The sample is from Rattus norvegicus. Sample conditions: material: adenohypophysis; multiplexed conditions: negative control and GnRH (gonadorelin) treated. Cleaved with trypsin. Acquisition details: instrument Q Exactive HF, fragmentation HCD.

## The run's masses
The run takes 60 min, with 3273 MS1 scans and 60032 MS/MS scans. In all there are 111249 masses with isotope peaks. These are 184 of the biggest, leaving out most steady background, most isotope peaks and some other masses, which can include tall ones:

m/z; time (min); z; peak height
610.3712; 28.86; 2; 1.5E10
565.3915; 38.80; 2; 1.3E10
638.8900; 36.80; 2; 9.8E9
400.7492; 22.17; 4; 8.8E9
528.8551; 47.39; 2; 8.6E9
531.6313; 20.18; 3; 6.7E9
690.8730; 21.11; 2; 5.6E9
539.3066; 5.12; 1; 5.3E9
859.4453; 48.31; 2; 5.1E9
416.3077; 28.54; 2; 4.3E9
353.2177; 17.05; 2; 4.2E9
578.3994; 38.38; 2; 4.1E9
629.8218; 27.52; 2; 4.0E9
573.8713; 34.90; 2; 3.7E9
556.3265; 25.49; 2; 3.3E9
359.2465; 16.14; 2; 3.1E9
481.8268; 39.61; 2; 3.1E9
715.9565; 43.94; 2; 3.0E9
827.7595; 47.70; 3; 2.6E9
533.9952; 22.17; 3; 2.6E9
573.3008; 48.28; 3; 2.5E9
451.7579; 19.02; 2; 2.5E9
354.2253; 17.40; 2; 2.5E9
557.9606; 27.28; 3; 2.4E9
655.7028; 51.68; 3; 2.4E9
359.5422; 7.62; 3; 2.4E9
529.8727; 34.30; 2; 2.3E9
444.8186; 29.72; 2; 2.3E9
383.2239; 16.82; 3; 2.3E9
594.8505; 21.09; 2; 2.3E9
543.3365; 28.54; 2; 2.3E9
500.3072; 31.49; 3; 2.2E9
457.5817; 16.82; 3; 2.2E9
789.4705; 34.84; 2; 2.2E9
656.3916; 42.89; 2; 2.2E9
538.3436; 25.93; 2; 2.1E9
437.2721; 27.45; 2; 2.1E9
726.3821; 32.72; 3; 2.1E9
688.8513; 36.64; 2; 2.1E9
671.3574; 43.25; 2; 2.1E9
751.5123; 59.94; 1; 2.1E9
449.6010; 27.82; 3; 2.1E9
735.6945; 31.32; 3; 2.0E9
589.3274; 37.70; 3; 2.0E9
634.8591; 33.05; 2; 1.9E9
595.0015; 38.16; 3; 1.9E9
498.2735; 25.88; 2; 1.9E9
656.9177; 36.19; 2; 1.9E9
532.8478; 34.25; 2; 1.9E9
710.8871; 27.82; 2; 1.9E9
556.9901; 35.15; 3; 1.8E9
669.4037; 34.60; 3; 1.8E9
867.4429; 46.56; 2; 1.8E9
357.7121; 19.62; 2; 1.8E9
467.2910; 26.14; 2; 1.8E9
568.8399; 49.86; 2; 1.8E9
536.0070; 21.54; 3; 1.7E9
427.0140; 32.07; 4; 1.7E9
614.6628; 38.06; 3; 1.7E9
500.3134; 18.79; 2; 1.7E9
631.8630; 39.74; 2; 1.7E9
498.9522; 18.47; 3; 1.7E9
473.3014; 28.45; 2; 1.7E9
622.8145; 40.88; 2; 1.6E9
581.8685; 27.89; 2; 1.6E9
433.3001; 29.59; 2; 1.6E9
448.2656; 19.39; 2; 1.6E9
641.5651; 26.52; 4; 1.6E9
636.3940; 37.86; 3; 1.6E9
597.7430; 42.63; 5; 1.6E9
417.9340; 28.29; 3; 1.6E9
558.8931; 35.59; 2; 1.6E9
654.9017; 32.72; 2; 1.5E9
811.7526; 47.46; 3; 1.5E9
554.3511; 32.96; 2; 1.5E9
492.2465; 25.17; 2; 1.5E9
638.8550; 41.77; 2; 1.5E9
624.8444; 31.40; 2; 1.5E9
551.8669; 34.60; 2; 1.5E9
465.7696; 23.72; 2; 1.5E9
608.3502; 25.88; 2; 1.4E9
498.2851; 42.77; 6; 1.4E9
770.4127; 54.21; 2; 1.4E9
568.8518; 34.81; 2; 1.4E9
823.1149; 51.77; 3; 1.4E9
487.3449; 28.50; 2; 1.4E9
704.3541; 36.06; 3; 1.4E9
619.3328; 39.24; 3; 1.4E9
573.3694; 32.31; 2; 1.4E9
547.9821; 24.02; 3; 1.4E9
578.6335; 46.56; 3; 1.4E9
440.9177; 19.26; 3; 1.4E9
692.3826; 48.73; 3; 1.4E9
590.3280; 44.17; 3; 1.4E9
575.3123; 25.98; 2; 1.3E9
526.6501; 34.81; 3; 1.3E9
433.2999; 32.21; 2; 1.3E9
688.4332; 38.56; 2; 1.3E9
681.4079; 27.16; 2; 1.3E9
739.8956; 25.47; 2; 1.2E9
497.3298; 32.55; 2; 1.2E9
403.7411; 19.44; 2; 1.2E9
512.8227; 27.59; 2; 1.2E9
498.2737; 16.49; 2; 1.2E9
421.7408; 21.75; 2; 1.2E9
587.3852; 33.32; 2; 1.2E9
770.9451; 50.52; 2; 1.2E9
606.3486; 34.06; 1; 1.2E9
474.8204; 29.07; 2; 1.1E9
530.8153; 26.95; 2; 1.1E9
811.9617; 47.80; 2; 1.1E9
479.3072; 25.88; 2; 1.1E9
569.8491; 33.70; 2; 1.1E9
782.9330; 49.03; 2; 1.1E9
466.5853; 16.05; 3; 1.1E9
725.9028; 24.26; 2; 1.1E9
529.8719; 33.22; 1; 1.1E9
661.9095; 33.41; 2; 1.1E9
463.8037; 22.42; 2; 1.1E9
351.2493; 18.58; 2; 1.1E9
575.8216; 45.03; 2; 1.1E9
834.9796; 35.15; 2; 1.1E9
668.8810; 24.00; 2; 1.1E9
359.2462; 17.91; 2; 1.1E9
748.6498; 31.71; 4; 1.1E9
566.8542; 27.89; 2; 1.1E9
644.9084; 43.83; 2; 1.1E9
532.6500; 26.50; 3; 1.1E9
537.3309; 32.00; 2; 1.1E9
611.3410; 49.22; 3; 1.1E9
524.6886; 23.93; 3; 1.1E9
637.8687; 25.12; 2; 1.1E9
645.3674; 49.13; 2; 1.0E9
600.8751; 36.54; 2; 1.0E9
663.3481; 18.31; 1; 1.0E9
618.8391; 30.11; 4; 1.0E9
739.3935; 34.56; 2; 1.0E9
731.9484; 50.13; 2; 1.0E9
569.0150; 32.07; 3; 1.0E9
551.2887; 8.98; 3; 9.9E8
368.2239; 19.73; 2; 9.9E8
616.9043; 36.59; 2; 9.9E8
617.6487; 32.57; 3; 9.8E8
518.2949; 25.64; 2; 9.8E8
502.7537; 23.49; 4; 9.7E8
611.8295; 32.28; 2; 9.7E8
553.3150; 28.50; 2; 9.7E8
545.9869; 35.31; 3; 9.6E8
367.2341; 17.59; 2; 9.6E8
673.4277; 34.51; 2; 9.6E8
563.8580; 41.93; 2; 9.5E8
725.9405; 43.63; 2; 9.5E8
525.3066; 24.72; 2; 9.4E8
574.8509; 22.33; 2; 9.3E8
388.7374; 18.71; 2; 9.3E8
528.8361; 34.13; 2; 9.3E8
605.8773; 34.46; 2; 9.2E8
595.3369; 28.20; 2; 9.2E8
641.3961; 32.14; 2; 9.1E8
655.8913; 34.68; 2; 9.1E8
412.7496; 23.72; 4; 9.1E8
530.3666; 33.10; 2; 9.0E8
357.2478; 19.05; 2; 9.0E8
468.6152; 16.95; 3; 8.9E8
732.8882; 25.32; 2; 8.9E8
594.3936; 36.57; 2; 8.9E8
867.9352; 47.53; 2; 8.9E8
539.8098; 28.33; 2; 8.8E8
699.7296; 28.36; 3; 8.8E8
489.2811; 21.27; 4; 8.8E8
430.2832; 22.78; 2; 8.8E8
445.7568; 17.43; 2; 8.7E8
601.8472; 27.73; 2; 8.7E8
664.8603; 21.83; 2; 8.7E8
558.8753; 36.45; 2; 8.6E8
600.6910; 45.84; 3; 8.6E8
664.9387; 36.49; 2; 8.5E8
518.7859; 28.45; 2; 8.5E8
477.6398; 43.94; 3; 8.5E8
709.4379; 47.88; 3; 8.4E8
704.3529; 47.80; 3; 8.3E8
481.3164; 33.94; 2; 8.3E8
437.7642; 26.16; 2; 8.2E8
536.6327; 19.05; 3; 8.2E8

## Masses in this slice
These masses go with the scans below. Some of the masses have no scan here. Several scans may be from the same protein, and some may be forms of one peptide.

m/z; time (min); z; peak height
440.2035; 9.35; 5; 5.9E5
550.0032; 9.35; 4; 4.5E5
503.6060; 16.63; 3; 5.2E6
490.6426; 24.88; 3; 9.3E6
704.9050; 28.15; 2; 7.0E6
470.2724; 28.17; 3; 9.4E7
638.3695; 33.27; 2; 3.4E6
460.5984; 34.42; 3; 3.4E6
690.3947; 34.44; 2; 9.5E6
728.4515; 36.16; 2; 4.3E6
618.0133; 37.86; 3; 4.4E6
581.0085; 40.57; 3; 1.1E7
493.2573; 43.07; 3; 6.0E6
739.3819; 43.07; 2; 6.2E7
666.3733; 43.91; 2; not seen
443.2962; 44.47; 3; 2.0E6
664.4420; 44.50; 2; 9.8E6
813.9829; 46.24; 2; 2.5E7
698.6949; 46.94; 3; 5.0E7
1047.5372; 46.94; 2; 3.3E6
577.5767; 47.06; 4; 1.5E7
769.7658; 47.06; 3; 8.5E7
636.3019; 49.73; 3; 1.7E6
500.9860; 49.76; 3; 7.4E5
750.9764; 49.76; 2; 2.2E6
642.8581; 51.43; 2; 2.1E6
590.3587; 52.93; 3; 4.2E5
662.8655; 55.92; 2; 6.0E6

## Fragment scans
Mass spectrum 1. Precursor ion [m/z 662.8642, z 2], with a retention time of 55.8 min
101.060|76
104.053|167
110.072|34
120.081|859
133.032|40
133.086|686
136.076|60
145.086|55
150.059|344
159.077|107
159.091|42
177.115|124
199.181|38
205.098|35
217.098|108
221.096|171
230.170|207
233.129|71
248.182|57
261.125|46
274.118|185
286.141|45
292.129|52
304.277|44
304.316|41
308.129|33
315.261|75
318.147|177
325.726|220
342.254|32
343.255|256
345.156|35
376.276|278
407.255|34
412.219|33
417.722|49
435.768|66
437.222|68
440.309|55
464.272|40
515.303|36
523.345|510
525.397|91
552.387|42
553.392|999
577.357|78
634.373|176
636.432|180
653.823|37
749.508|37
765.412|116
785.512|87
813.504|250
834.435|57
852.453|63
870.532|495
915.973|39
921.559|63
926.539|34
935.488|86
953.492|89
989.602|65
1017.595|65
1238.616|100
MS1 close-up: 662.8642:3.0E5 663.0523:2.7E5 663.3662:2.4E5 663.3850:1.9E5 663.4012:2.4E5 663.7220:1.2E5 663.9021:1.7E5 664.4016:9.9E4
Interpreted peaks:
* 150.06 = y1
* 221.10 = y2
* 308.13 = y3
* 343.26 = b1
* 440.31 = b2
* 553.39 = b3
* 813.50 = b5
* 870.53 = b6
* 1017.60 = b7
* 315.26 = a1
* 525.40 = a3
* 785.51 = a5
* 989.60 = a7
* 159.08 = int SA
* 205.10 = int GF
* 233.13 = int PY-28
* 261.13 = int PY
* 274.12 = int GFS-18
* 292.13 = int GFS
* 318.15 = int PYG
* 104.05 = immonium M
* 120.08 = immonium F
* 136.08 = immonium Y
* 230.17 = tag ion
Plausible peptides:
1. [TMT6plex]-LPLPYGFSAM (confidence 99%)
From: Protein phosphatase 1G (Ppm1g, F1LNI5)

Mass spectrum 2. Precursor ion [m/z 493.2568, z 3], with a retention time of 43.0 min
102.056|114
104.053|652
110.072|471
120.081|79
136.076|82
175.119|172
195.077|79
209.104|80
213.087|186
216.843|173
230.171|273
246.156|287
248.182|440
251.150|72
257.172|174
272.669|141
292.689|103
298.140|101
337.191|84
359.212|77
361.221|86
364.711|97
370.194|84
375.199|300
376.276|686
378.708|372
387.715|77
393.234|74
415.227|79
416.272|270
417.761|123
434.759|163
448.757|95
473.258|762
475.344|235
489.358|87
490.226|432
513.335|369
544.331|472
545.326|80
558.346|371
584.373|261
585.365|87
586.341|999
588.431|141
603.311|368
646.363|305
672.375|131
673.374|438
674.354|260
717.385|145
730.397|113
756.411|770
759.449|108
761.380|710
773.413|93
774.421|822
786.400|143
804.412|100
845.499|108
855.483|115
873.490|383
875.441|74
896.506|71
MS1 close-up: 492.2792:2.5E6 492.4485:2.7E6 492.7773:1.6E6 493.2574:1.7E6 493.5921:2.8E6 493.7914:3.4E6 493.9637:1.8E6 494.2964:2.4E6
Interpreted peaks:
* 175.12 = y1
* 246.16 = y2
* 375.20 = y3
* 490.23 = y4
* 603.31 = y5
* 674.35 = y6
* 761.38 = y7
* 359.21 = b1
* 473.26 = b2
* 586.34 = b3
* 717.39 = b4
* 804.41 = b5
* 786.40 = b5-18
* 558.35 = a3
* 102.06 = immonium E
* 104.05 = immonium M
* 230.17 = tag ion
Plausible peptides:
1. [TMT6plex]-ENLMSALDEAR (confidence 99%)
From: Trifunctional purine biosynthetic protein adenosine-3 (Gart, A6JLG8)

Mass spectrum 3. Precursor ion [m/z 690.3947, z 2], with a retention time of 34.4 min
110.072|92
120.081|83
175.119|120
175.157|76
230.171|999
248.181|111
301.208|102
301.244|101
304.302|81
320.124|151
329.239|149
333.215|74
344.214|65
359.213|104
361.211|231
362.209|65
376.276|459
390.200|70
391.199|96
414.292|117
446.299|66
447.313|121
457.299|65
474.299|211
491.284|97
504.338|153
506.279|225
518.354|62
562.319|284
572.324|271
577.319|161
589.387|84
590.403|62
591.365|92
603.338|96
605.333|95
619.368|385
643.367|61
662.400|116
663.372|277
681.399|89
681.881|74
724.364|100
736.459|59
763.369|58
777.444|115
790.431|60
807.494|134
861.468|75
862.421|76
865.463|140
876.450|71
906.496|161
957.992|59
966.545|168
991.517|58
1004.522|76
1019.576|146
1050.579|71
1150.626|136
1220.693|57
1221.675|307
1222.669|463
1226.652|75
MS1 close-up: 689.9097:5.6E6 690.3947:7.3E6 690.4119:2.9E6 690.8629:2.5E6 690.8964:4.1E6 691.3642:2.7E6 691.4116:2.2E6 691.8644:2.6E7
Interpreted peaks:
* 376.28 = y1
* 504.34 = y2
* 777.44 = y4
* 906.50 = y5
* 1019.58 = y6
* 361.21 = b1
* 474.30 = b2
* 603.34 = b3
* 763.37 = b4
* 876.45 = b5
* 1004.52 = b6
* 333.22 = a1
* 446.30 = a2
* 681.40 = precursor-18^2
* 681.88 = precursor-17^2
* 230.17 = tag ion
Plausible peptides:
1. [TMT6plex]-MIEC[Carbamidomethyl]IQK[TMT6plex] (confidence 99%)
From: Deoxynucleoside triphosphate triphosphohydrolase SAMHD1 (Samhd1, D3Z898)

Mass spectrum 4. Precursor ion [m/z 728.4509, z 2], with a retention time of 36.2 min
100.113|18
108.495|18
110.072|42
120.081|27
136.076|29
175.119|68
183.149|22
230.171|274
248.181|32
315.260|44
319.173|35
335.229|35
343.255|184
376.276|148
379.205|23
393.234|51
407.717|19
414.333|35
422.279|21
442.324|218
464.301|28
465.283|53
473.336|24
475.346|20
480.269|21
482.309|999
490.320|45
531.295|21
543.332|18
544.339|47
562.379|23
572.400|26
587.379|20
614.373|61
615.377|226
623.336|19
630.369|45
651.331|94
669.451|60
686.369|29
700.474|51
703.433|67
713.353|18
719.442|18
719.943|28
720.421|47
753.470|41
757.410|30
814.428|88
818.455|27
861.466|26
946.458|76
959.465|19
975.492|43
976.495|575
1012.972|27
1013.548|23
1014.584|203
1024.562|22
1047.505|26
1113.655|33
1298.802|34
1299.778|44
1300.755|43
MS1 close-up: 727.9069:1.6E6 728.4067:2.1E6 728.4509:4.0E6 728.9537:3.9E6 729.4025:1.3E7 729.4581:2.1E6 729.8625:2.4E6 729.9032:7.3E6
Interpreted peaks:
* 376.28 = y1
* 490.32 = y2
* 703.43 = y4
* 818.46 = y5
* 1014.58 = y7
* 1113.66 = y8
* 343.26 = b1
* 442.32 = b2
* 753.47 = b5
* 315.26 = a1
* 414.33 = a2
* 719.44 = precursor-18^2
* 719.94 = precursor-17^2
* 230.17 = tag ion
Plausible peptides:
1. [TMT6plex]-LVPVDNVNK[TMT6plex] (confidence 99%)
From: Plexin-A3 (Plxna3, D3ZPX4)
Apparently also in the isolation window: [TMT6plex]-SPSGGAAGPLLTPSQSLDGSR [z=3] - y1 175.12, y3 319.17, b6 686.37, b7 757.41, b8 814.43, y9 946.46, b10 1024.56, y10 1047.51

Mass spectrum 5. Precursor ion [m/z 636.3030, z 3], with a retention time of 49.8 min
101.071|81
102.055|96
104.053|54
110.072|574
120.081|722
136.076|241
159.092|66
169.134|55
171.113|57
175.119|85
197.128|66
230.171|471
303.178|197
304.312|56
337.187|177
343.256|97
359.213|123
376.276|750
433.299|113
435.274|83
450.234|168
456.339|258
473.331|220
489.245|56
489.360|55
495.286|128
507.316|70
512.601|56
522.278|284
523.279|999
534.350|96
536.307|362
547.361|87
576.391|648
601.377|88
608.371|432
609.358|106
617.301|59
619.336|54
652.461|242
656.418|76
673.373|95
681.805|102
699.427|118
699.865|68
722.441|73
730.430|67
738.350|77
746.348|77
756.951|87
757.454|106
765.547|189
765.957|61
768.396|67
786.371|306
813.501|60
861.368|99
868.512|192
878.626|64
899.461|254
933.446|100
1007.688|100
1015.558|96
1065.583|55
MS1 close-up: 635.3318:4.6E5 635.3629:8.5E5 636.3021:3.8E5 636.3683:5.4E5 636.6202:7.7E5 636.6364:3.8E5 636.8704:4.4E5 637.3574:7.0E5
Interpreted peaks:
* 175.12 = y1
* 303.18 = y2
* 489.25 = y4
* 617.30 = y5
* 746.35 = y6
* 861.37 = y7
* 786.37 = b4
* 933.45 = b5
* 101.07 = immonium Q
* 102.06 = immonium E
* 104.05 = immonium M
* 120.08 = immonium F
* 136.08 = immonium Y
* 230.17 = tag ion
Plausible peptides:
1. [TMT6plex]-YMFDFLDEQADQR (confidence 99%)
From: Plexin-A3 (Plxna3, D3ZPX4)
Apparently also in the isolation window: [TMT6plex]-IIPVLLEHGLESLPEHC[Carbamidomethyl]K[TMT6plex] [z=4] - y1 376.28, b2 456.34, y2 536.31, b4 652.46, b5 765.55, b6 878.63, y5 899.46

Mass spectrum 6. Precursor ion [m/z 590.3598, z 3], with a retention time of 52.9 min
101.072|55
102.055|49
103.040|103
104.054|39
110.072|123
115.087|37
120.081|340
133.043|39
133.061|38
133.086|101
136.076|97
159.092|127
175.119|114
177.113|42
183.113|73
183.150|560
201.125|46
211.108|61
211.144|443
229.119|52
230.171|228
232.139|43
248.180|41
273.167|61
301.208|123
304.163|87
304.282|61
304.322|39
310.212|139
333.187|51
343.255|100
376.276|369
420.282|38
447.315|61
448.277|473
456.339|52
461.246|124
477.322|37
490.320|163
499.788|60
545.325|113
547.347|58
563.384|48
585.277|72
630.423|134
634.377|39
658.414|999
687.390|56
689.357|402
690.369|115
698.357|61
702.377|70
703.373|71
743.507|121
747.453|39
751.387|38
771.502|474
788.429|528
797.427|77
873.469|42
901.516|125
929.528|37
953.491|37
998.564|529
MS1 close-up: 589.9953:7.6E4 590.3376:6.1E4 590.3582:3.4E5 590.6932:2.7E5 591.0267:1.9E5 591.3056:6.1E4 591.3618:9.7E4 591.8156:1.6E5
Interpreted peaks:
* 175.12 = y1
* 232.14 = y2
* 333.19 = y3
* 461.25 = y4
* 689.36 = y6
* 788.43 = y7
* 901.52 = y8
* 998.56 = y9
* 499.79 = y9^2
* 301.21 = b1
* 448.28 = b2
* 545.33 = b3
* 658.41 = b4
* 771.50 = b5
* 420.28 = a2
* 630.42 = a4
* 743.51 = a5
* 183.15 = int PL-28
* 201.13 = int VE-28
* 211.11 = int VE-18
* 211.14 = int PL
* 229.12 = int VE
* 310.21 = int PIV
* 101.07 = immonium Q
* 102.06 = immonium E
* 120.08 = immonium F
* 230.17 = tag ion
Plausible peptides:
1. [TMT6plex]-AFPLIPIVVEQTGR (confidence 99%)
From: ATP-dependent Clp protease proteolytic subunit (Clpp, A6KQT9)

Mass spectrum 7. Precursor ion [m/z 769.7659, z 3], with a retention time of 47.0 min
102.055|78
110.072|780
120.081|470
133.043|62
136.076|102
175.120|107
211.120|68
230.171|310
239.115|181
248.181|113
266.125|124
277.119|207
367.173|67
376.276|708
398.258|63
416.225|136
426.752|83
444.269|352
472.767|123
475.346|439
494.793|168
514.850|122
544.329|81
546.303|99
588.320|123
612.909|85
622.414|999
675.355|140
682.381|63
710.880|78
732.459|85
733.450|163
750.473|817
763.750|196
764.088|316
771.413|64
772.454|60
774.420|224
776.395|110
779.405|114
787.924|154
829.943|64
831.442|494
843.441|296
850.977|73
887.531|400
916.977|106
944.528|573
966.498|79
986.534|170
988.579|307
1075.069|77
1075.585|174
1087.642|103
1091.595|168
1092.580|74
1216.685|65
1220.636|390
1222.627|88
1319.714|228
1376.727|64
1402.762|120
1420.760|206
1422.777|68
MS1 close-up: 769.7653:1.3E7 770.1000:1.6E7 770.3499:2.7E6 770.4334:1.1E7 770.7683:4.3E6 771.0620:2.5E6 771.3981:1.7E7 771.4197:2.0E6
Interpreted peaks:
* 376.28 = y1
* 475.35 = y2
* 622.41 = y3
* 750.47 = y4
* 887.53 = y5
* 444.27 = y5^2
* 988.58 = y6
* 494.79 = y6^2
* 1087.64 = y7
* 544.33 = y7^2
* 1216.69 = y8
* 682.38 = y9^2
* 588.32 = b3
* 675.36 = b4
* 774.42 = b5
* 831.44 = b6
* 944.53 = b7
* 1091.60 = b8
* 1220.64 = b9
* 1319.71 = b10
* 1420.76 = b11
* 779.41 = b12^2
* 843.44 = b13^2
* 916.98 = b14^2
* 732.46 = y4-18
* 733.45 = y4-17
* 764.09 = precursor-17^3
* 211.12 = int TH-28
* 239.12 = int TH
* 266.13 = int HQ
* 277.12 = int FE
* 367.17 = int THQ
* 102.06 = immonium E
* 110.07 = immonium H
* 120.08 = immonium F
* 230.17 = tag ion
Plausible peptides:
1. [TMT6plex]-TQESVGIFEVTHQFVK[TMT6plex] (confidence 99%)
From: CXXC motif containing zinc binding protein (Czib, Q498R7)

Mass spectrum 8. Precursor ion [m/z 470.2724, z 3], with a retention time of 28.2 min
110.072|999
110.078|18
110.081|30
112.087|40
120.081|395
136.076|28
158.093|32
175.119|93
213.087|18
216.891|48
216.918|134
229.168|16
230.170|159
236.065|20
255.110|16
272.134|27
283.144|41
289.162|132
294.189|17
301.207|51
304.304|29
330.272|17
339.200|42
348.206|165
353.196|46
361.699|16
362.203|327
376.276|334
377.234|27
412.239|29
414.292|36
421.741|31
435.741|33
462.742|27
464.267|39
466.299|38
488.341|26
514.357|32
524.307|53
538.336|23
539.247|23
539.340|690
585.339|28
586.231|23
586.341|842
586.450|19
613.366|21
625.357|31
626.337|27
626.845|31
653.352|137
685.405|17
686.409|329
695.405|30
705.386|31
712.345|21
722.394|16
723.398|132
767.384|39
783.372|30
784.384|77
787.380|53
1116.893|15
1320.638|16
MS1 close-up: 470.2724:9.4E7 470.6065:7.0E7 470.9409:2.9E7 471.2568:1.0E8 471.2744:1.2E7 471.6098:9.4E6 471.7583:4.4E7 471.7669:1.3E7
Interpreted peaks:
* 376.28 = y1
* 539.34 = y2
* 686.41 = y3
* 412.24 = y4^2
* 301.21 = b1
* 414.29 = b2
* 586.34 = b4
* 723.40 = b5
* 362.20 = b5^2
* 435.74 = b6^2
* 705.39 = b5-18
* 353.20 = b5-18^2
* 695.41 = a5
* 464.27 = precursor-18^3
* 110.07 = immonium H
* 120.08 = immonium F
* 136.08 = immonium Y
* 230.17 = tag ion
Plausible peptides:
1. [TMT6plex]-AIGDHFYK[TMT6plex] (confidence 99%)
From: Protein phosphatase 1G (Ppm1g, F1LNI5)

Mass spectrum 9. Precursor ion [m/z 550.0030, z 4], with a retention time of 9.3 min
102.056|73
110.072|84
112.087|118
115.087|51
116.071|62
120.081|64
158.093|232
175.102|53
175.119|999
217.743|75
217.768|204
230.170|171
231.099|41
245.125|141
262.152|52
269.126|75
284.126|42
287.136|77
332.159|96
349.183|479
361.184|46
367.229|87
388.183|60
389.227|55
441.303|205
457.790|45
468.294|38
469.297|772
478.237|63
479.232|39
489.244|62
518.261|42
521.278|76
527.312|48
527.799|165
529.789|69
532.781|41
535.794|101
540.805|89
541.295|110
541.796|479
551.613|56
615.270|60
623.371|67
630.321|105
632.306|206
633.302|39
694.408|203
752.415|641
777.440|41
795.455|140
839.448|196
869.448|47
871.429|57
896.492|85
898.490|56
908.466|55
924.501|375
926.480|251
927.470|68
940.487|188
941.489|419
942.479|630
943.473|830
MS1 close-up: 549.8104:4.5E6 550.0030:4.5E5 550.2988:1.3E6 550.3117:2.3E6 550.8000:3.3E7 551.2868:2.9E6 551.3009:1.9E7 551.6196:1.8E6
Interpreted peaks:
* 175.12 = y1
* 361.18 = y3
* 489.24 = y4
* 245.13 = y4^2
* 367.23 = b1
* 158.09 = y1-17
* 102.06 = immonium E
* 110.07 = immonium H
* 112.09 = immonium R-17
* 120.08 = immonium F
* 230.17 = tag ion
Plausible peptides:
1. [TMT6plex]-HVC[Carbamidomethyl]TSHPHEC[Carbamidomethyl]SFQEGR (confidence 90%)
From: Plexin-A3 (Plxna3, D3ZPX4)

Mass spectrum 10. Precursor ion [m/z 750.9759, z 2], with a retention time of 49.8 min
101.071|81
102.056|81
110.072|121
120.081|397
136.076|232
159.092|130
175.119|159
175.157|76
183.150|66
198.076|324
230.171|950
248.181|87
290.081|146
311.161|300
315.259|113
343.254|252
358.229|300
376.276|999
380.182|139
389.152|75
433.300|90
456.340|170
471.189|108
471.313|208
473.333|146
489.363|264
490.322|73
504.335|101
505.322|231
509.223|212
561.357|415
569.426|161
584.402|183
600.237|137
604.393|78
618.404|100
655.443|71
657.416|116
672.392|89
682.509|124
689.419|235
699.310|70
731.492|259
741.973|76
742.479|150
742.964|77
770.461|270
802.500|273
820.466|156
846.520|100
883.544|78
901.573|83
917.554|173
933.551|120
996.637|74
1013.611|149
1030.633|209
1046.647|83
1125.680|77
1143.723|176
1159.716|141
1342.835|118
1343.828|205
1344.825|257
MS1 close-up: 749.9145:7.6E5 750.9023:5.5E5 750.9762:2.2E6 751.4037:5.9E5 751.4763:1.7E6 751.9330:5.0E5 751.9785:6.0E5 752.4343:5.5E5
Interpreted peaks:
* 376.28 = y1
* 505.32 = y2
* 618.40 = y3
* 731.49 = y4
* 846.52 = y5
* 917.55 = y6
* 1030.63 = y7
* 1143.72 = y8
* 358.23 = b1
* 471.31 = b2
* 584.40 = b3
* 655.44 = b4
* 770.46 = b5
* 883.54 = b6
* 996.64 = b7
* 1125.68 = b8
* 1013.61 = y7-17
* 741.97 = precursor-18^2
* 101.07 = immonium Q
* 102.06 = immonium E
* 230.17 = tag ion
Plausible peptides:
1. [TMT6plex]-QLLADLIEK[TMT6plex] (confidence 99%)
From: Plexin-A3 (Plxna3, D3ZPX4)

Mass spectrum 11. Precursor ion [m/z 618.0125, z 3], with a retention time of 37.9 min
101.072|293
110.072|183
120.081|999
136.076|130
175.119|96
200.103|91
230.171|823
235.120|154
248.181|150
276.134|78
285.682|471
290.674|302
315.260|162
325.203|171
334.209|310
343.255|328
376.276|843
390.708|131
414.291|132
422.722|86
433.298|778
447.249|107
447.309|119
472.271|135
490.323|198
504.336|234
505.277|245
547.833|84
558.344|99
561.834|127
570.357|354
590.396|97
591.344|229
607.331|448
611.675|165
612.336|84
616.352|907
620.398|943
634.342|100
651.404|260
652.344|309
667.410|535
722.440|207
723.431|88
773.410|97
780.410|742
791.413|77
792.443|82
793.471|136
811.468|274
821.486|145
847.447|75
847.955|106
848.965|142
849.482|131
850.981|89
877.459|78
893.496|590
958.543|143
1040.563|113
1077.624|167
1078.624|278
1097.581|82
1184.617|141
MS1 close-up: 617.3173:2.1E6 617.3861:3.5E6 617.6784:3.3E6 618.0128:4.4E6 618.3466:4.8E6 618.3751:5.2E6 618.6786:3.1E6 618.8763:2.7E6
Interpreted peaks:
* 376.28 = y1
* 433.30 = y2
* 570.36 = y3
* 285.68 = y3^2
* 667.41 = y4
* 334.21 = y4^2
* 811.47 = y6
* 780.41 = b5
* 893.50 = b6
* 1040.56 = b7
* 1097.58 = b8
* 1184.62 = b9
* 634.34 = b4-18
* 611.68 = precursor-18^3
* 235.12 = int PH
* 276.13 = int FQ
* 101.07 = immonium Q
* 110.07 = immonium H
* 120.08 = immonium F
* 230.17 = tag ion
Plausible peptides:
1. [TMT6plex]-SSTFQLFGSPHGK[TMT6plex] as its M+1 isotope (confidence 99%)
From: Inhibitor of carbonic anhydrase (Inhca, A0ABK0LXQ3)

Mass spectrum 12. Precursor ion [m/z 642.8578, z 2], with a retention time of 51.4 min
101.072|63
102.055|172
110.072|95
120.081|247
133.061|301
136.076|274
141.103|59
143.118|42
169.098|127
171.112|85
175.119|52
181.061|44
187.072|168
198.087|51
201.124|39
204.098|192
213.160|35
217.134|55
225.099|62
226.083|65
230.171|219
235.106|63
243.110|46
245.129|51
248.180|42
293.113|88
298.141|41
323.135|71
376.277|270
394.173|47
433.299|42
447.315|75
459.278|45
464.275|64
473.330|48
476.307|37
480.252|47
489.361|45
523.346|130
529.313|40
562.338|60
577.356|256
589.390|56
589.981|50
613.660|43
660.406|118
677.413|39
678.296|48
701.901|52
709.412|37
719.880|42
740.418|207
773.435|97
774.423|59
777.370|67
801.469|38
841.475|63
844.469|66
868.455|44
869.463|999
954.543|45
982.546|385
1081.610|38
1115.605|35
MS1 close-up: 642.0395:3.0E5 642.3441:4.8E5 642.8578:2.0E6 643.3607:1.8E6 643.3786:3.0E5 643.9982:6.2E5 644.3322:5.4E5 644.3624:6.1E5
Interpreted peaks:
* 133.06 = y1
* 204.10 = y2
* 464.28 = b2
* 577.36 = b3
* 740.42 = b4
* 869.46 = b5
* 982.55 = b6
* 1081.61 = b7
* 187.07 = y2-17
* 143.12 = int VA-28
* 171.11 = int VA
* 213.16 = int IV
* 293.11 = int YE
* 102.06 = immonium E
* 120.08 = immonium F
* 136.08 = immonium Y
* 230.17 = tag ion
Plausible peptides:
1. [TMT6plex]-SFLYEIVAN (confidence 99%)
From: Deoxynucleoside triphosphate triphosphohydrolase SAMHD1 (Samhd1, D3Z898)

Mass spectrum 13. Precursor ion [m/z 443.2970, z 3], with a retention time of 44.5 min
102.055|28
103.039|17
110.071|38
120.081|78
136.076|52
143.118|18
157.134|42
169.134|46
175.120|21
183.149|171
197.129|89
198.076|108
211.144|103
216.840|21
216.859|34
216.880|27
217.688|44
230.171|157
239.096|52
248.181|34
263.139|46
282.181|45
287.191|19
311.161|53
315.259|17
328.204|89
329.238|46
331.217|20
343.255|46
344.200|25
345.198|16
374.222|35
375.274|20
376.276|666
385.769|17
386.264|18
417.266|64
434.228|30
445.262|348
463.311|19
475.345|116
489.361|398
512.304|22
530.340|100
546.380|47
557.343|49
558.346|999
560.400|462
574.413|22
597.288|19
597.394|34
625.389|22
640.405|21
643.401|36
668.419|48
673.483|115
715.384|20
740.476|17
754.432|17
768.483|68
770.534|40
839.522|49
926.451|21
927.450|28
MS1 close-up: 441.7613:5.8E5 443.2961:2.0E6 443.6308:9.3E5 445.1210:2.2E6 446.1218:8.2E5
Interpreted peaks:
* 376.28 = y1
* 489.36 = y2
* 560.40 = y3
* 673.48 = y4
* 770.53 = y5
* 385.77 = y5^2
* 287.19 = b1
* 374.22 = b2
* 445.26 = b3
* 558.35 = b4
* 768.48 = b6
* 839.52 = b7
* 417.27 = a3
* 183.15 = int LP-28
* 211.14 = int LP
* 282.18 = int ALP
* 230.17 = tag ion
Plausible peptides:
1. [TMT6plex]-GSALPLAIK[TMT6plex] (confidence 99%)
From: Plexin-A3 (Plxna3, D3ZPX4)

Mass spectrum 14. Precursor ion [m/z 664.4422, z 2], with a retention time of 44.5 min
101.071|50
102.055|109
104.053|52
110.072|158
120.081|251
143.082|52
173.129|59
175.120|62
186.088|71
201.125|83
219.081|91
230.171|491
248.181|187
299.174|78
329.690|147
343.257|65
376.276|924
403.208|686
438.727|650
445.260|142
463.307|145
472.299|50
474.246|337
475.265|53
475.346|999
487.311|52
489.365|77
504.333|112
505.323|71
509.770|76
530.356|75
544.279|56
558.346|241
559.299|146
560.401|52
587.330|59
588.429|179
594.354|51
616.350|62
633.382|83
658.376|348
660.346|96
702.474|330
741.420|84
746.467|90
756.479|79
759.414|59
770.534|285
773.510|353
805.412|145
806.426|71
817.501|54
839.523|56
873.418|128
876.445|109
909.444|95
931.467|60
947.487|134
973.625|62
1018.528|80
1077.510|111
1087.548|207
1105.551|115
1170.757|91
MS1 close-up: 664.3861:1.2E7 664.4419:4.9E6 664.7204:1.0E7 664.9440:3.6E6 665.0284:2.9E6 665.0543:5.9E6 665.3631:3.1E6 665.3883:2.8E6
Same neutral mass as scan 13, in a different charge state and at about the same time. Recurring here: scan 13's b3, b4, b7, y1, y2, y3 and y5.
Interpreted peaks:
* 376.28 = y1
* 489.37 = y2
* 560.40 = y3
* 770.53 = y5
* 445.26 = b3
* 558.35 = b4
* 839.52 = b7
* 230.17 = tag ion
Plausible peptides:
1. [TMT6plex]-GSALPLAIK[TMT6plex] (confidence 98%)
From: Plexin-A3 (Plxna3, D3ZPX4)
Apparently also in the isolation window: [TMT6plex]-SQNVM[Oxidation]AAASIANIVK[TMT6plex] [z=3] - y2 475.35, y3 588.43, b4 658.38, y4 702.47, y5 773.51, b5 805.41, b6 876.45, b7 947.49, y7 973.63, b8 1018.53, b9 1105.55

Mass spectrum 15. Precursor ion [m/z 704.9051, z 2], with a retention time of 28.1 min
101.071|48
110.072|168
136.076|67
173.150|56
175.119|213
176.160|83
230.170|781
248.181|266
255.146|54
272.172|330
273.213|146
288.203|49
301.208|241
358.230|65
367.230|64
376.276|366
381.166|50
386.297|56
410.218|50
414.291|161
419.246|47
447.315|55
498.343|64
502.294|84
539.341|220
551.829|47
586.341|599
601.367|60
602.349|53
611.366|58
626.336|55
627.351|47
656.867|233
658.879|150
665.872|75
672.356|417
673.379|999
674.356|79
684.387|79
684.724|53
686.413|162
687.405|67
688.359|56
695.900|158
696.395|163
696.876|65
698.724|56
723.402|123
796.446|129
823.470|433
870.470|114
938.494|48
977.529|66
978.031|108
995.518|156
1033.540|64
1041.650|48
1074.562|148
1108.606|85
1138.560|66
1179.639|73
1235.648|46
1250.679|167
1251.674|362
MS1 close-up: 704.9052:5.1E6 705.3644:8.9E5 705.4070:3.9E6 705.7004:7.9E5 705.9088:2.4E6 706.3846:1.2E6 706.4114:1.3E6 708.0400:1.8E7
Same neutral mass as scan 8, at another charge and at about the same time. Shared peaks include that scan's b1, b2, b4, b5, y1, y2 and y3.
Interpreted peaks:
* 376.28 = y1
* 539.34 = y2
* 686.41 = y3
* 823.47 = y4
* 938.49 = y5
* 995.52 = y6
* 1108.61 = y7
* 301.21 = b1
* 414.29 = b2
* 586.34 = b4
* 723.40 = b5
* 870.47 = b6
* 1033.54 = b7
* 273.21 = a1
* 386.30 = a2
* 695.90 = precursor-18^2
* 696.40 = precursor-17^2
* 110.07 = immonium H
* 136.08 = immonium Y
* 230.17 = tag ion
Plausible peptides:
1. [TMT6plex]-AIGDHFYK[TMT6plex] (confidence 99%)
From: Protein phosphatase 1G (Ppm1g, F1LNI5)

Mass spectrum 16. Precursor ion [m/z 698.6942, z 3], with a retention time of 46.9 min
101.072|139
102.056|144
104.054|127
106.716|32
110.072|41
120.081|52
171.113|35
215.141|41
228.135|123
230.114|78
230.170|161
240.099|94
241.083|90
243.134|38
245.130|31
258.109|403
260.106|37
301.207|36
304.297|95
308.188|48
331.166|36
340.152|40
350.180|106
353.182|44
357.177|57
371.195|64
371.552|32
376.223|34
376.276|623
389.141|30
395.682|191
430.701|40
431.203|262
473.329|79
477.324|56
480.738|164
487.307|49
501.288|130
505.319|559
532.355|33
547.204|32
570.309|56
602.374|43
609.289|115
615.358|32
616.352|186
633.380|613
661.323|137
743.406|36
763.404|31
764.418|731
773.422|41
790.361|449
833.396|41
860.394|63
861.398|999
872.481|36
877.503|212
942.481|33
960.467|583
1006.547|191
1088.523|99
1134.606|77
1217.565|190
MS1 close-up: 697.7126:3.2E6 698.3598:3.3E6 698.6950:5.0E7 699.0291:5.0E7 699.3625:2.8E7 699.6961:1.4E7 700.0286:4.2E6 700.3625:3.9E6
Interpreted peaks:
* 376.28 = y1
* 505.32 = y2
* 633.38 = y3
* 764.42 = y4
* 877.50 = y5
* 1006.55 = y6
* 1134.61 = y7
* 301.21 = b1
* 501.29 = b3
* 661.32 = b4
* 790.36 = b5
* 861.40 = b6
* 960.47 = b7
* 1088.52 = b8
* 1217.57 = b9
* 487.31 = y2-18
* 616.35 = y3-17
* 308.19 = y3-18^2
* 171.11 = int AV
* 215.14 = int EI-28
* 228.14 = int VQ
* 230.11 = int QE-28
* 240.10 = int QE-18
* 243.13 = int EI
* 245.13 = int IM
* 258.11 = int QE
* 260.11 = int MQ
* 353.18 = int QEI-18
* 357.18 = int VQE
* 371.20 = int QEI
* 101.07 = immonium Q
* 102.06 = immonium E
* 104.05 = immonium M
* 230.17 = tag ion
Plausible peptides:
1. [TMT6plex]-AEAC[Carbamidomethyl]EAVQEIMQEK[TMT6plex] (confidence 99%)
From: Trifunctional purine biosynthetic protein adenosine-3 (Gart, A6JLG8)

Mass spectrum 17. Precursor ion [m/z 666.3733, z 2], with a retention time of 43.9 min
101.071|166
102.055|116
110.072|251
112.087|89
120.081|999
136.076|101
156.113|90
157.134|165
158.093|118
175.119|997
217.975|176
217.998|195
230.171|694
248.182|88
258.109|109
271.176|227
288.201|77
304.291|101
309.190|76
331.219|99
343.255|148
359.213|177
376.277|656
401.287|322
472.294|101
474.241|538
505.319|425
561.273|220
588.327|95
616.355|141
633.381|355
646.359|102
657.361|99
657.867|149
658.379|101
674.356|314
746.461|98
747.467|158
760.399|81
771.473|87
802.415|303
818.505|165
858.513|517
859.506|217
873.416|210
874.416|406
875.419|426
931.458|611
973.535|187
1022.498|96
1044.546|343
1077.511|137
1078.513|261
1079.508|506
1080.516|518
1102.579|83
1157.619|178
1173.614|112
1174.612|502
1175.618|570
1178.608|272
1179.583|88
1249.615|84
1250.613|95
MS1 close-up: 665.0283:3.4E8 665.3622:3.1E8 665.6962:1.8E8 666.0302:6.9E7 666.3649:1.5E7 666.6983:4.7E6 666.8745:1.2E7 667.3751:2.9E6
Interpreted peaks:
* 175.12 = y1
* 288.20 = y2
* 401.29 = y3
* 771.47 = y6
* 858.51 = y7
* 973.54 = y8
* 359.21 = b1
* 474.24 = b2
* 561.27 = b3
* 674.36 = b4
* 802.42 = b5
* 931.46 = b6
* 1044.55 = b7
* 1157.62 = b8
* 158.09 = y1-17
* 271.18 = y2-17
* 331.22 = a1
* 646.36 = a4
* 657.36 = precursor-18^2
* 101.07 = immonium Q
* 102.06 = immonium E
* 112.09 = immonium R-17
* 230.17 = tag ion
* 657.87 = precursor-18^2 iso1
Plausible peptides:
1. [TMT6plex]-EDSIQELLR (confidence 99%)
From: Inhibitor of carbonic anhydrase (Inhca, A0ABK0LXQ3)
Apparently also in the isolation window: [TMT6plex]-IEDGNDFGVAIQEK[TMT6plex] [z=3] - y1 376.28, b2 472.29, y2 505.32, y3 633.38, y4 746.46, b6 873.42, b8 1077.51

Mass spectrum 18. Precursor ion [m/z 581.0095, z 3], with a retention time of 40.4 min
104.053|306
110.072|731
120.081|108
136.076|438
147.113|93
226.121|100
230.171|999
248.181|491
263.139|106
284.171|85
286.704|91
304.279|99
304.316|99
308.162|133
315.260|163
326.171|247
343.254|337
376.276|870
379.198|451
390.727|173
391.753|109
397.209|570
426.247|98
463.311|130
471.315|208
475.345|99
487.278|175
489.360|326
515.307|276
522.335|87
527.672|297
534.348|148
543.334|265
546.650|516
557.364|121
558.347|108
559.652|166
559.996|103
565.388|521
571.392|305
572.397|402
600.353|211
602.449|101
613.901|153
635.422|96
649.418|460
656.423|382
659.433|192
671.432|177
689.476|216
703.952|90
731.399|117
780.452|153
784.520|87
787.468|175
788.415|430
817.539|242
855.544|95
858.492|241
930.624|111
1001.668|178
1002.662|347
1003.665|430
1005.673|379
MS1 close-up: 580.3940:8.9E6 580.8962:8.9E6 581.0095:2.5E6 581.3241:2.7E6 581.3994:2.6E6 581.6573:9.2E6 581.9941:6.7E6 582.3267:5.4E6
Interpreted peaks:
* 376.28 = y1
* 475.35 = y2
* 572.40 = y3
* 286.70 = y3^2
* 659.43 = y4
* 855.54 = y6
* 487.28 = b2
* 600.35 = b3
* 731.40 = b4
* 788.42 = b5
* 104.05 = immonium M
* 230.17 = tag ion
Plausible peptides:
1. [TMT6plex]-EQIMGPPVSPVK[TMT6plex] as its M+1 isotope (confidence 99%)
From: Deoxynucleoside triphosphate triphosphohydrolase SAMHD1 (Samhd1, D3Z898)

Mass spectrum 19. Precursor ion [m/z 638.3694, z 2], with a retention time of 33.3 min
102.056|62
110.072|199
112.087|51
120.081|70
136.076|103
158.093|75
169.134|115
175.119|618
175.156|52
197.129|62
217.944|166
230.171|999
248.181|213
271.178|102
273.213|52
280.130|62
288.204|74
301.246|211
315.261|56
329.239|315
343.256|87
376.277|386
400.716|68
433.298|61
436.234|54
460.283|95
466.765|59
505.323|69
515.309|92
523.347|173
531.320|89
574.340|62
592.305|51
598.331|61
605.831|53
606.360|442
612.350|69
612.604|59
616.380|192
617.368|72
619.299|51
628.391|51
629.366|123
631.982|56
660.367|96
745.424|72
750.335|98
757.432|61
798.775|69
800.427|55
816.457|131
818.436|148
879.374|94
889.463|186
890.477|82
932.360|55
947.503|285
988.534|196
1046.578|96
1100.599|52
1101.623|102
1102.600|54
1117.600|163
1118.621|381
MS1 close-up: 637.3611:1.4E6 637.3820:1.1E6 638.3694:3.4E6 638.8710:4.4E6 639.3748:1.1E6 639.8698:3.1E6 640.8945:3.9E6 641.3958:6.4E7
Interpreted peaks:
* 175.12 = y1
* 288.20 = y2
* 616.38 = y6
* 745.42 = y7
* 816.46 = y8
* 947.50 = y9
* 329.24 = b1
* 460.28 = b2
* 531.32 = b3
* 660.37 = b4
* 818.44 = b6
* 889.46 = b7
* 988.53 = b8
* 1101.62 = b9
* 158.09 = y1-17
* 271.18 = y2-17
* 800.43 = b6-18
* 301.25 = a1
* 629.37 = precursor-18^2
* 102.06 = immonium E
* 112.09 = immonium R-17
* 230.17 = tag ion
Plausible peptides:
1. [TMT6plex]-VMAEGTAVLR (confidence 99%)
From: MOB-like protein phocein (Mob4, Q9QYW3)

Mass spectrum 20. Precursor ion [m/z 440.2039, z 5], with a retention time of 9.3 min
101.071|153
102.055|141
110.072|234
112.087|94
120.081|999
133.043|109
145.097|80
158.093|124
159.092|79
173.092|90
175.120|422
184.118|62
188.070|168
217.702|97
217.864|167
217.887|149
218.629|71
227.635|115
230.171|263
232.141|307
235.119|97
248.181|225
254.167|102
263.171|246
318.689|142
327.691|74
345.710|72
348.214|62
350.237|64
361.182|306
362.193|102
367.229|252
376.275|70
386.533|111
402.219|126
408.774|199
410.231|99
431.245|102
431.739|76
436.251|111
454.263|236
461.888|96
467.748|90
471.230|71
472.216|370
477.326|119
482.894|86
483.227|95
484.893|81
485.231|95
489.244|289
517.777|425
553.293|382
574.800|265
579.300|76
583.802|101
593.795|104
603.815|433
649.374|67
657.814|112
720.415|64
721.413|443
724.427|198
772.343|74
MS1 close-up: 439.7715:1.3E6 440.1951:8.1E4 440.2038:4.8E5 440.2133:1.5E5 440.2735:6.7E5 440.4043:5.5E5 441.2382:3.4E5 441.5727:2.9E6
Same neutral mass as scan 9, in a different charge state and at about the same time. The peaks in common include scan 9's b1, y1, y3 and y4.
Interpreted peaks:
* 175.12 = y1
* 232.14 = y2
* 361.18 = y3
* 489.24 = y4
* 367.23 = b1
* 184.12 = b1^2
* 657.81 = b9^2
* 158.09 = y1-17
* 471.23 = y4-18
* 472.22 = y4-17
* 772.34 = b11-18^2
* 101.07 = immonium Q
* 102.06 = immonium E
* 110.07 = immonium H
* 112.09 = immonium R-17
* 120.08 = immonium F
* 133.04 = immonium C(cam)
* 230.17 = tag ion
Plausible peptides:
1. [TMT6plex]-HVC[Carbamidomethyl]TSHPHEC[Carbamidomethyl]SFQEGR (confidence 90%)
From: Plexin-A3 (Plxna3, D3ZPX4)

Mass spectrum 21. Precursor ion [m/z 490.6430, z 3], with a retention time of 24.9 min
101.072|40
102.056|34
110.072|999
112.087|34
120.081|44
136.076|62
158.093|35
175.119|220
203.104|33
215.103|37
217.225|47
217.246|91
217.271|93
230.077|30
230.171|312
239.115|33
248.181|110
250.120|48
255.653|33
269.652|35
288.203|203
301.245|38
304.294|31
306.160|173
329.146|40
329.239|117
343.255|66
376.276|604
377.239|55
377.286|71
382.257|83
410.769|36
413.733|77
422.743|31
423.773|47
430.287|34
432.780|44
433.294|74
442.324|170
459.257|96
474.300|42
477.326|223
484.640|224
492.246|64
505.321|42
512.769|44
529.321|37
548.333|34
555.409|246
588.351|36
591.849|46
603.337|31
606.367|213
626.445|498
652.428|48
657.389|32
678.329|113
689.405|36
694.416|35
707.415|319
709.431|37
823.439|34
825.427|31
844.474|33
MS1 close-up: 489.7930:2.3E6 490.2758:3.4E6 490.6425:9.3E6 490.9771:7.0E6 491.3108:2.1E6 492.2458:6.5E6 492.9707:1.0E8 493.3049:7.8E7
Interpreted peaks:
* 376.28 = y1
* 477.33 = y2
* 606.37 = y3
* 707.42 = y4
* 844.47 = y5
* 422.74 = y5^2
* 329.24 = b1
* 442.32 = b2
* 555.41 = b3
* 626.45 = b4
* 382.26 = b5^2
* 432.78 = b6^2
* 588.35 = y3-18
* 689.41 = y4-18
* 413.73 = y5-18^2
* 423.77 = b6-18^2
* 301.25 = a1
* 484.64 = precursor-18^3
* 239.12 = int HT
* 102.06 = immonium E
* 110.07 = immonium H
* 230.17 = tag ion
Plausible peptides:
1. [TMT6plex]-VIIAHTETK[TMT6plex] (confidence 99%)
From: Disco-interacting protein 2 homolog A (Dip2a, F1LZ43)

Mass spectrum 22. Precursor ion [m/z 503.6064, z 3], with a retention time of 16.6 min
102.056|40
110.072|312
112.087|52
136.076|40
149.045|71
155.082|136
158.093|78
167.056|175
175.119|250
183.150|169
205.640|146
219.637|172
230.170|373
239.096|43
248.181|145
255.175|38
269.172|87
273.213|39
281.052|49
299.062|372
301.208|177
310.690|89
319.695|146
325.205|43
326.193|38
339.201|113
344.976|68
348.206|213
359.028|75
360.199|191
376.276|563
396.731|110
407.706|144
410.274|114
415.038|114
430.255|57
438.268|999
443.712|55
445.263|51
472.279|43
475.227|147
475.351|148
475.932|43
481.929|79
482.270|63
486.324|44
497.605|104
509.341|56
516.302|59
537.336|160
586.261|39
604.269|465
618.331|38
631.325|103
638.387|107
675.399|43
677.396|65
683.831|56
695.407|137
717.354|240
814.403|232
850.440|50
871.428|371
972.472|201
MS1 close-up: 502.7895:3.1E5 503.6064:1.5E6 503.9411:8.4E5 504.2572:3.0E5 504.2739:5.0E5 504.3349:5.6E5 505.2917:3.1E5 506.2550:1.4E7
Interpreted peaks:
* 175.12 = y1
* 360.20 = y3
* 475.23 = y4
* 604.27 = y5
* 717.35 = y6
* 814.40 = y7
* 407.71 = y7^2
* 871.43 = y8
* 972.47 = y9
* 301.21 = b1
* 438.27 = b2
* 219.64 = b2^2
* 537.34 = b3
* 269.17 = b3^2
* 638.39 = b4
* 319.70 = b4^2
* 695.41 = b5
* 348.21 = b5^2
* 396.73 = b6^2
* 158.09 = y1-17
* 586.26 = y5-18
* 310.69 = b4-18^2
* 677.40 = b5-18
* 339.20 = b5-18^2
* 273.21 = a1
* 410.27 = a2
* 509.34 = a3
* 497.61 = precursor-18^3
* 155.08 = int GP
* 102.06 = immonium E
* 110.07 = immonium H
* 112.09 = immonium R-17
* 230.17 = tag ion
Plausible peptides:
1. [TMT6plex]-AHVTGPIEDNAR (confidence 99%)
From: Plexin-A3 (Plxna3, D3ZPX4)

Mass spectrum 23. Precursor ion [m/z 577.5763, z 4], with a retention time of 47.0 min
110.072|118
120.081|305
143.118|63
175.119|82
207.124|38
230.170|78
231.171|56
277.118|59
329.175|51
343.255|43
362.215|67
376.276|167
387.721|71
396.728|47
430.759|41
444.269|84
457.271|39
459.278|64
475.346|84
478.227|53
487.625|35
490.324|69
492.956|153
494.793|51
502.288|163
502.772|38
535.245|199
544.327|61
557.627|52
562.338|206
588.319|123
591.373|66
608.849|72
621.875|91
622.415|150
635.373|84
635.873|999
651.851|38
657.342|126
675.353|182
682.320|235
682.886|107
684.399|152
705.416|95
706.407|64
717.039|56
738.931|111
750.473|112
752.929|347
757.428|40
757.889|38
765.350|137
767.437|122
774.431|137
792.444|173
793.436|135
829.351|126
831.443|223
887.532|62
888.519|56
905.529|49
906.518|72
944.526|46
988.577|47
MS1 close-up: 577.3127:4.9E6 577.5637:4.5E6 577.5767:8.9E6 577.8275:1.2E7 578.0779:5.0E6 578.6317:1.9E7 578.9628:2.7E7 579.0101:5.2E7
Same neutral mass as scan 7, in a different charge state and at about the same time. The peaks in common include scan 7's y2, y3, y4, y5, y5^2, y6, y6^2 and y7^2.
Interpreted peaks:
* 376.28 = y1
* 475.35 = y2
* 622.42 = y3
* 750.47 = y4
* 887.53 = y5
* 444.27 = y5^2
* 988.58 = y6
* 494.79 = y6^2
* 544.33 = y7^2
* 608.85 = y8^2
* 738.93 = y10^2
* 492.96 = y10^3
* 767.44 = y11^2
* 459.28 = b2
* 588.32 = b3
* 675.35 = b4
* 831.44 = b6
* 944.53 = b7
* 657.34 = b4-18
* 110.07 = immonium H
* 120.08 = immonium F
* 230.17 = tag ion
Plausible peptides:
1. [TMT6plex]-TQESVGIFEVTHQFVK[TMT6plex] (confidence 99%)
From: CXXC motif containing zinc binding protein (Czib, Q498R7)

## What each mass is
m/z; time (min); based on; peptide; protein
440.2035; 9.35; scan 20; [TMT6plex]-HVC[Carbamidomethyl]TSHPHEC[Carbamidomethyl]SFQEGR; Plxna3
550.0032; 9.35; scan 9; [TMT6plex]-HVC[Carbamidomethyl]TSHPHEC[Carbamidomethyl]SFQEGR; Plxna3
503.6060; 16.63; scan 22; [TMT6plex]-AHVTGPIEDNAR; Plxna3
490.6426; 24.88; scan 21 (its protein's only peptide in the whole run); [TMT6plex]-VIIAHTETK[TMT6plex]; Dip2a (rests on one peptide)
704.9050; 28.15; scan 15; [TMT6plex]-AIGDHFYK[TMT6plex]; Ppm1g
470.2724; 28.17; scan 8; [TMT6plex]-AIGDHFYK[TMT6plex]; Ppm1g
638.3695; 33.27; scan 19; [TMT6plex]-VMAEGTAVLR; Mob4
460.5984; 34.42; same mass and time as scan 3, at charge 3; [TMT6plex]-MIEC[Carbamidomethyl]IQK[TMT6plex]; Samhd1
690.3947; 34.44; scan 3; [TMT6plex]-MIEC[Carbamidomethyl]IQK[TMT6plex]; Samhd1
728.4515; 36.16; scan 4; [TMT6plex]-LVPVDNVNK[TMT6plex]; Plxna3
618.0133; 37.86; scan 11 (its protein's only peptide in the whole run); [TMT6plex]-SSTFQLFGSPHGK[TMT6plex] as its M+1 isotope; Inhca (rests on one peptide)
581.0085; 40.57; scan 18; [TMT6plex]-EQIMGPPVSPVK[TMT6plex] as its M+1 isotope; Samhd1
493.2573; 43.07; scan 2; [TMT6plex]-ENLMSALDEAR; Gart
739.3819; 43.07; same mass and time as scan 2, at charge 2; [TMT6plex]-ENLMSALDEAR; Gart
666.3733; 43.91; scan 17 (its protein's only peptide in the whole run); [TMT6plex]-EDSIQELLR; Inhca (rests on one peptide)
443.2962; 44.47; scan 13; [TMT6plex]-GSALPLAIK[TMT6plex]; Plxna3
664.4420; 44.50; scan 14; [TMT6plex]-GSALPLAIK[TMT6plex]; Plxna3
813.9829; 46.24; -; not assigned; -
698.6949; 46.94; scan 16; [TMT6plex]-AEAC[Carbamidomethyl]EAVQEIMQEK[TMT6plex]; Gart
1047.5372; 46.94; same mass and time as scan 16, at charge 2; [TMT6plex]-AEAC[Carbamidomethyl]EAVQEIMQEK[TMT6plex]; Gart
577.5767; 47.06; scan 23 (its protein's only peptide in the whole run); [TMT6plex]-TQESVGIFEVTHQFVK[TMT6plex]; Czib (rests on one peptide)
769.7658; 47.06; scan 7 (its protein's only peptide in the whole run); [TMT6plex]-TQESVGIFEVTHQFVK[TMT6plex]; Czib (rests on one peptide)
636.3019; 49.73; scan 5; [TMT6plex]-YMFDFLDEQADQR; Plxna3
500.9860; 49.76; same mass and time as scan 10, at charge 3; [TMT6plex]-QLLADLIEK[TMT6plex]; Plxna3
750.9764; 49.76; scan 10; [TMT6plex]-QLLADLIEK[TMT6plex]; Plxna3
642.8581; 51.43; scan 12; [TMT6plex]-SFLYEIVAN; Samhd1
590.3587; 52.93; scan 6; [TMT6plex]-AFPLIPIVVEQTGR; Clpp
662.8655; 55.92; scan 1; [TMT6plex]-LPLPYGFSAM; Ppm1g

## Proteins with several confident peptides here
- Scans 1, 8 and 15: 2 peptides of Protein phosphatase 1G (Ppm1g, F1LNI5). These scans cover residues 23-32 and 396-403 of its 542 residues.
- Scans 2 and 16: 2 peptides of Trifunctional purine biosynthetic protein adenosine-3 (Gart, A6JLG8). These scans cover residues 165-178 and 394-404 of its 1010 residues.
- Scans 3, 12 and 18: 3 peptides of Deoxynucleoside triphosphate triphosphohydrolase SAMHD1 (Samhd1, D3Z898). These scans cover residues 99-105, 269-280 and 294-302 of its 620 residues.
- Scans 4, 5, 9, 10, 13, 14, 20 and 22: 6 peptides of Plexin-A3 (Plxna3, D3ZPX4). These scans cover residues 66-77, 91-99, 662-677, 1386-1394 and 1684-1705 of its 1872 residues.
- Scans 11 and 17: 2 peptides of Inhibitor of carbonic anhydrase (Inhca, A0ABK0LXQ3). These scans cover residues 387-395 and 406-418 of its 808 residues.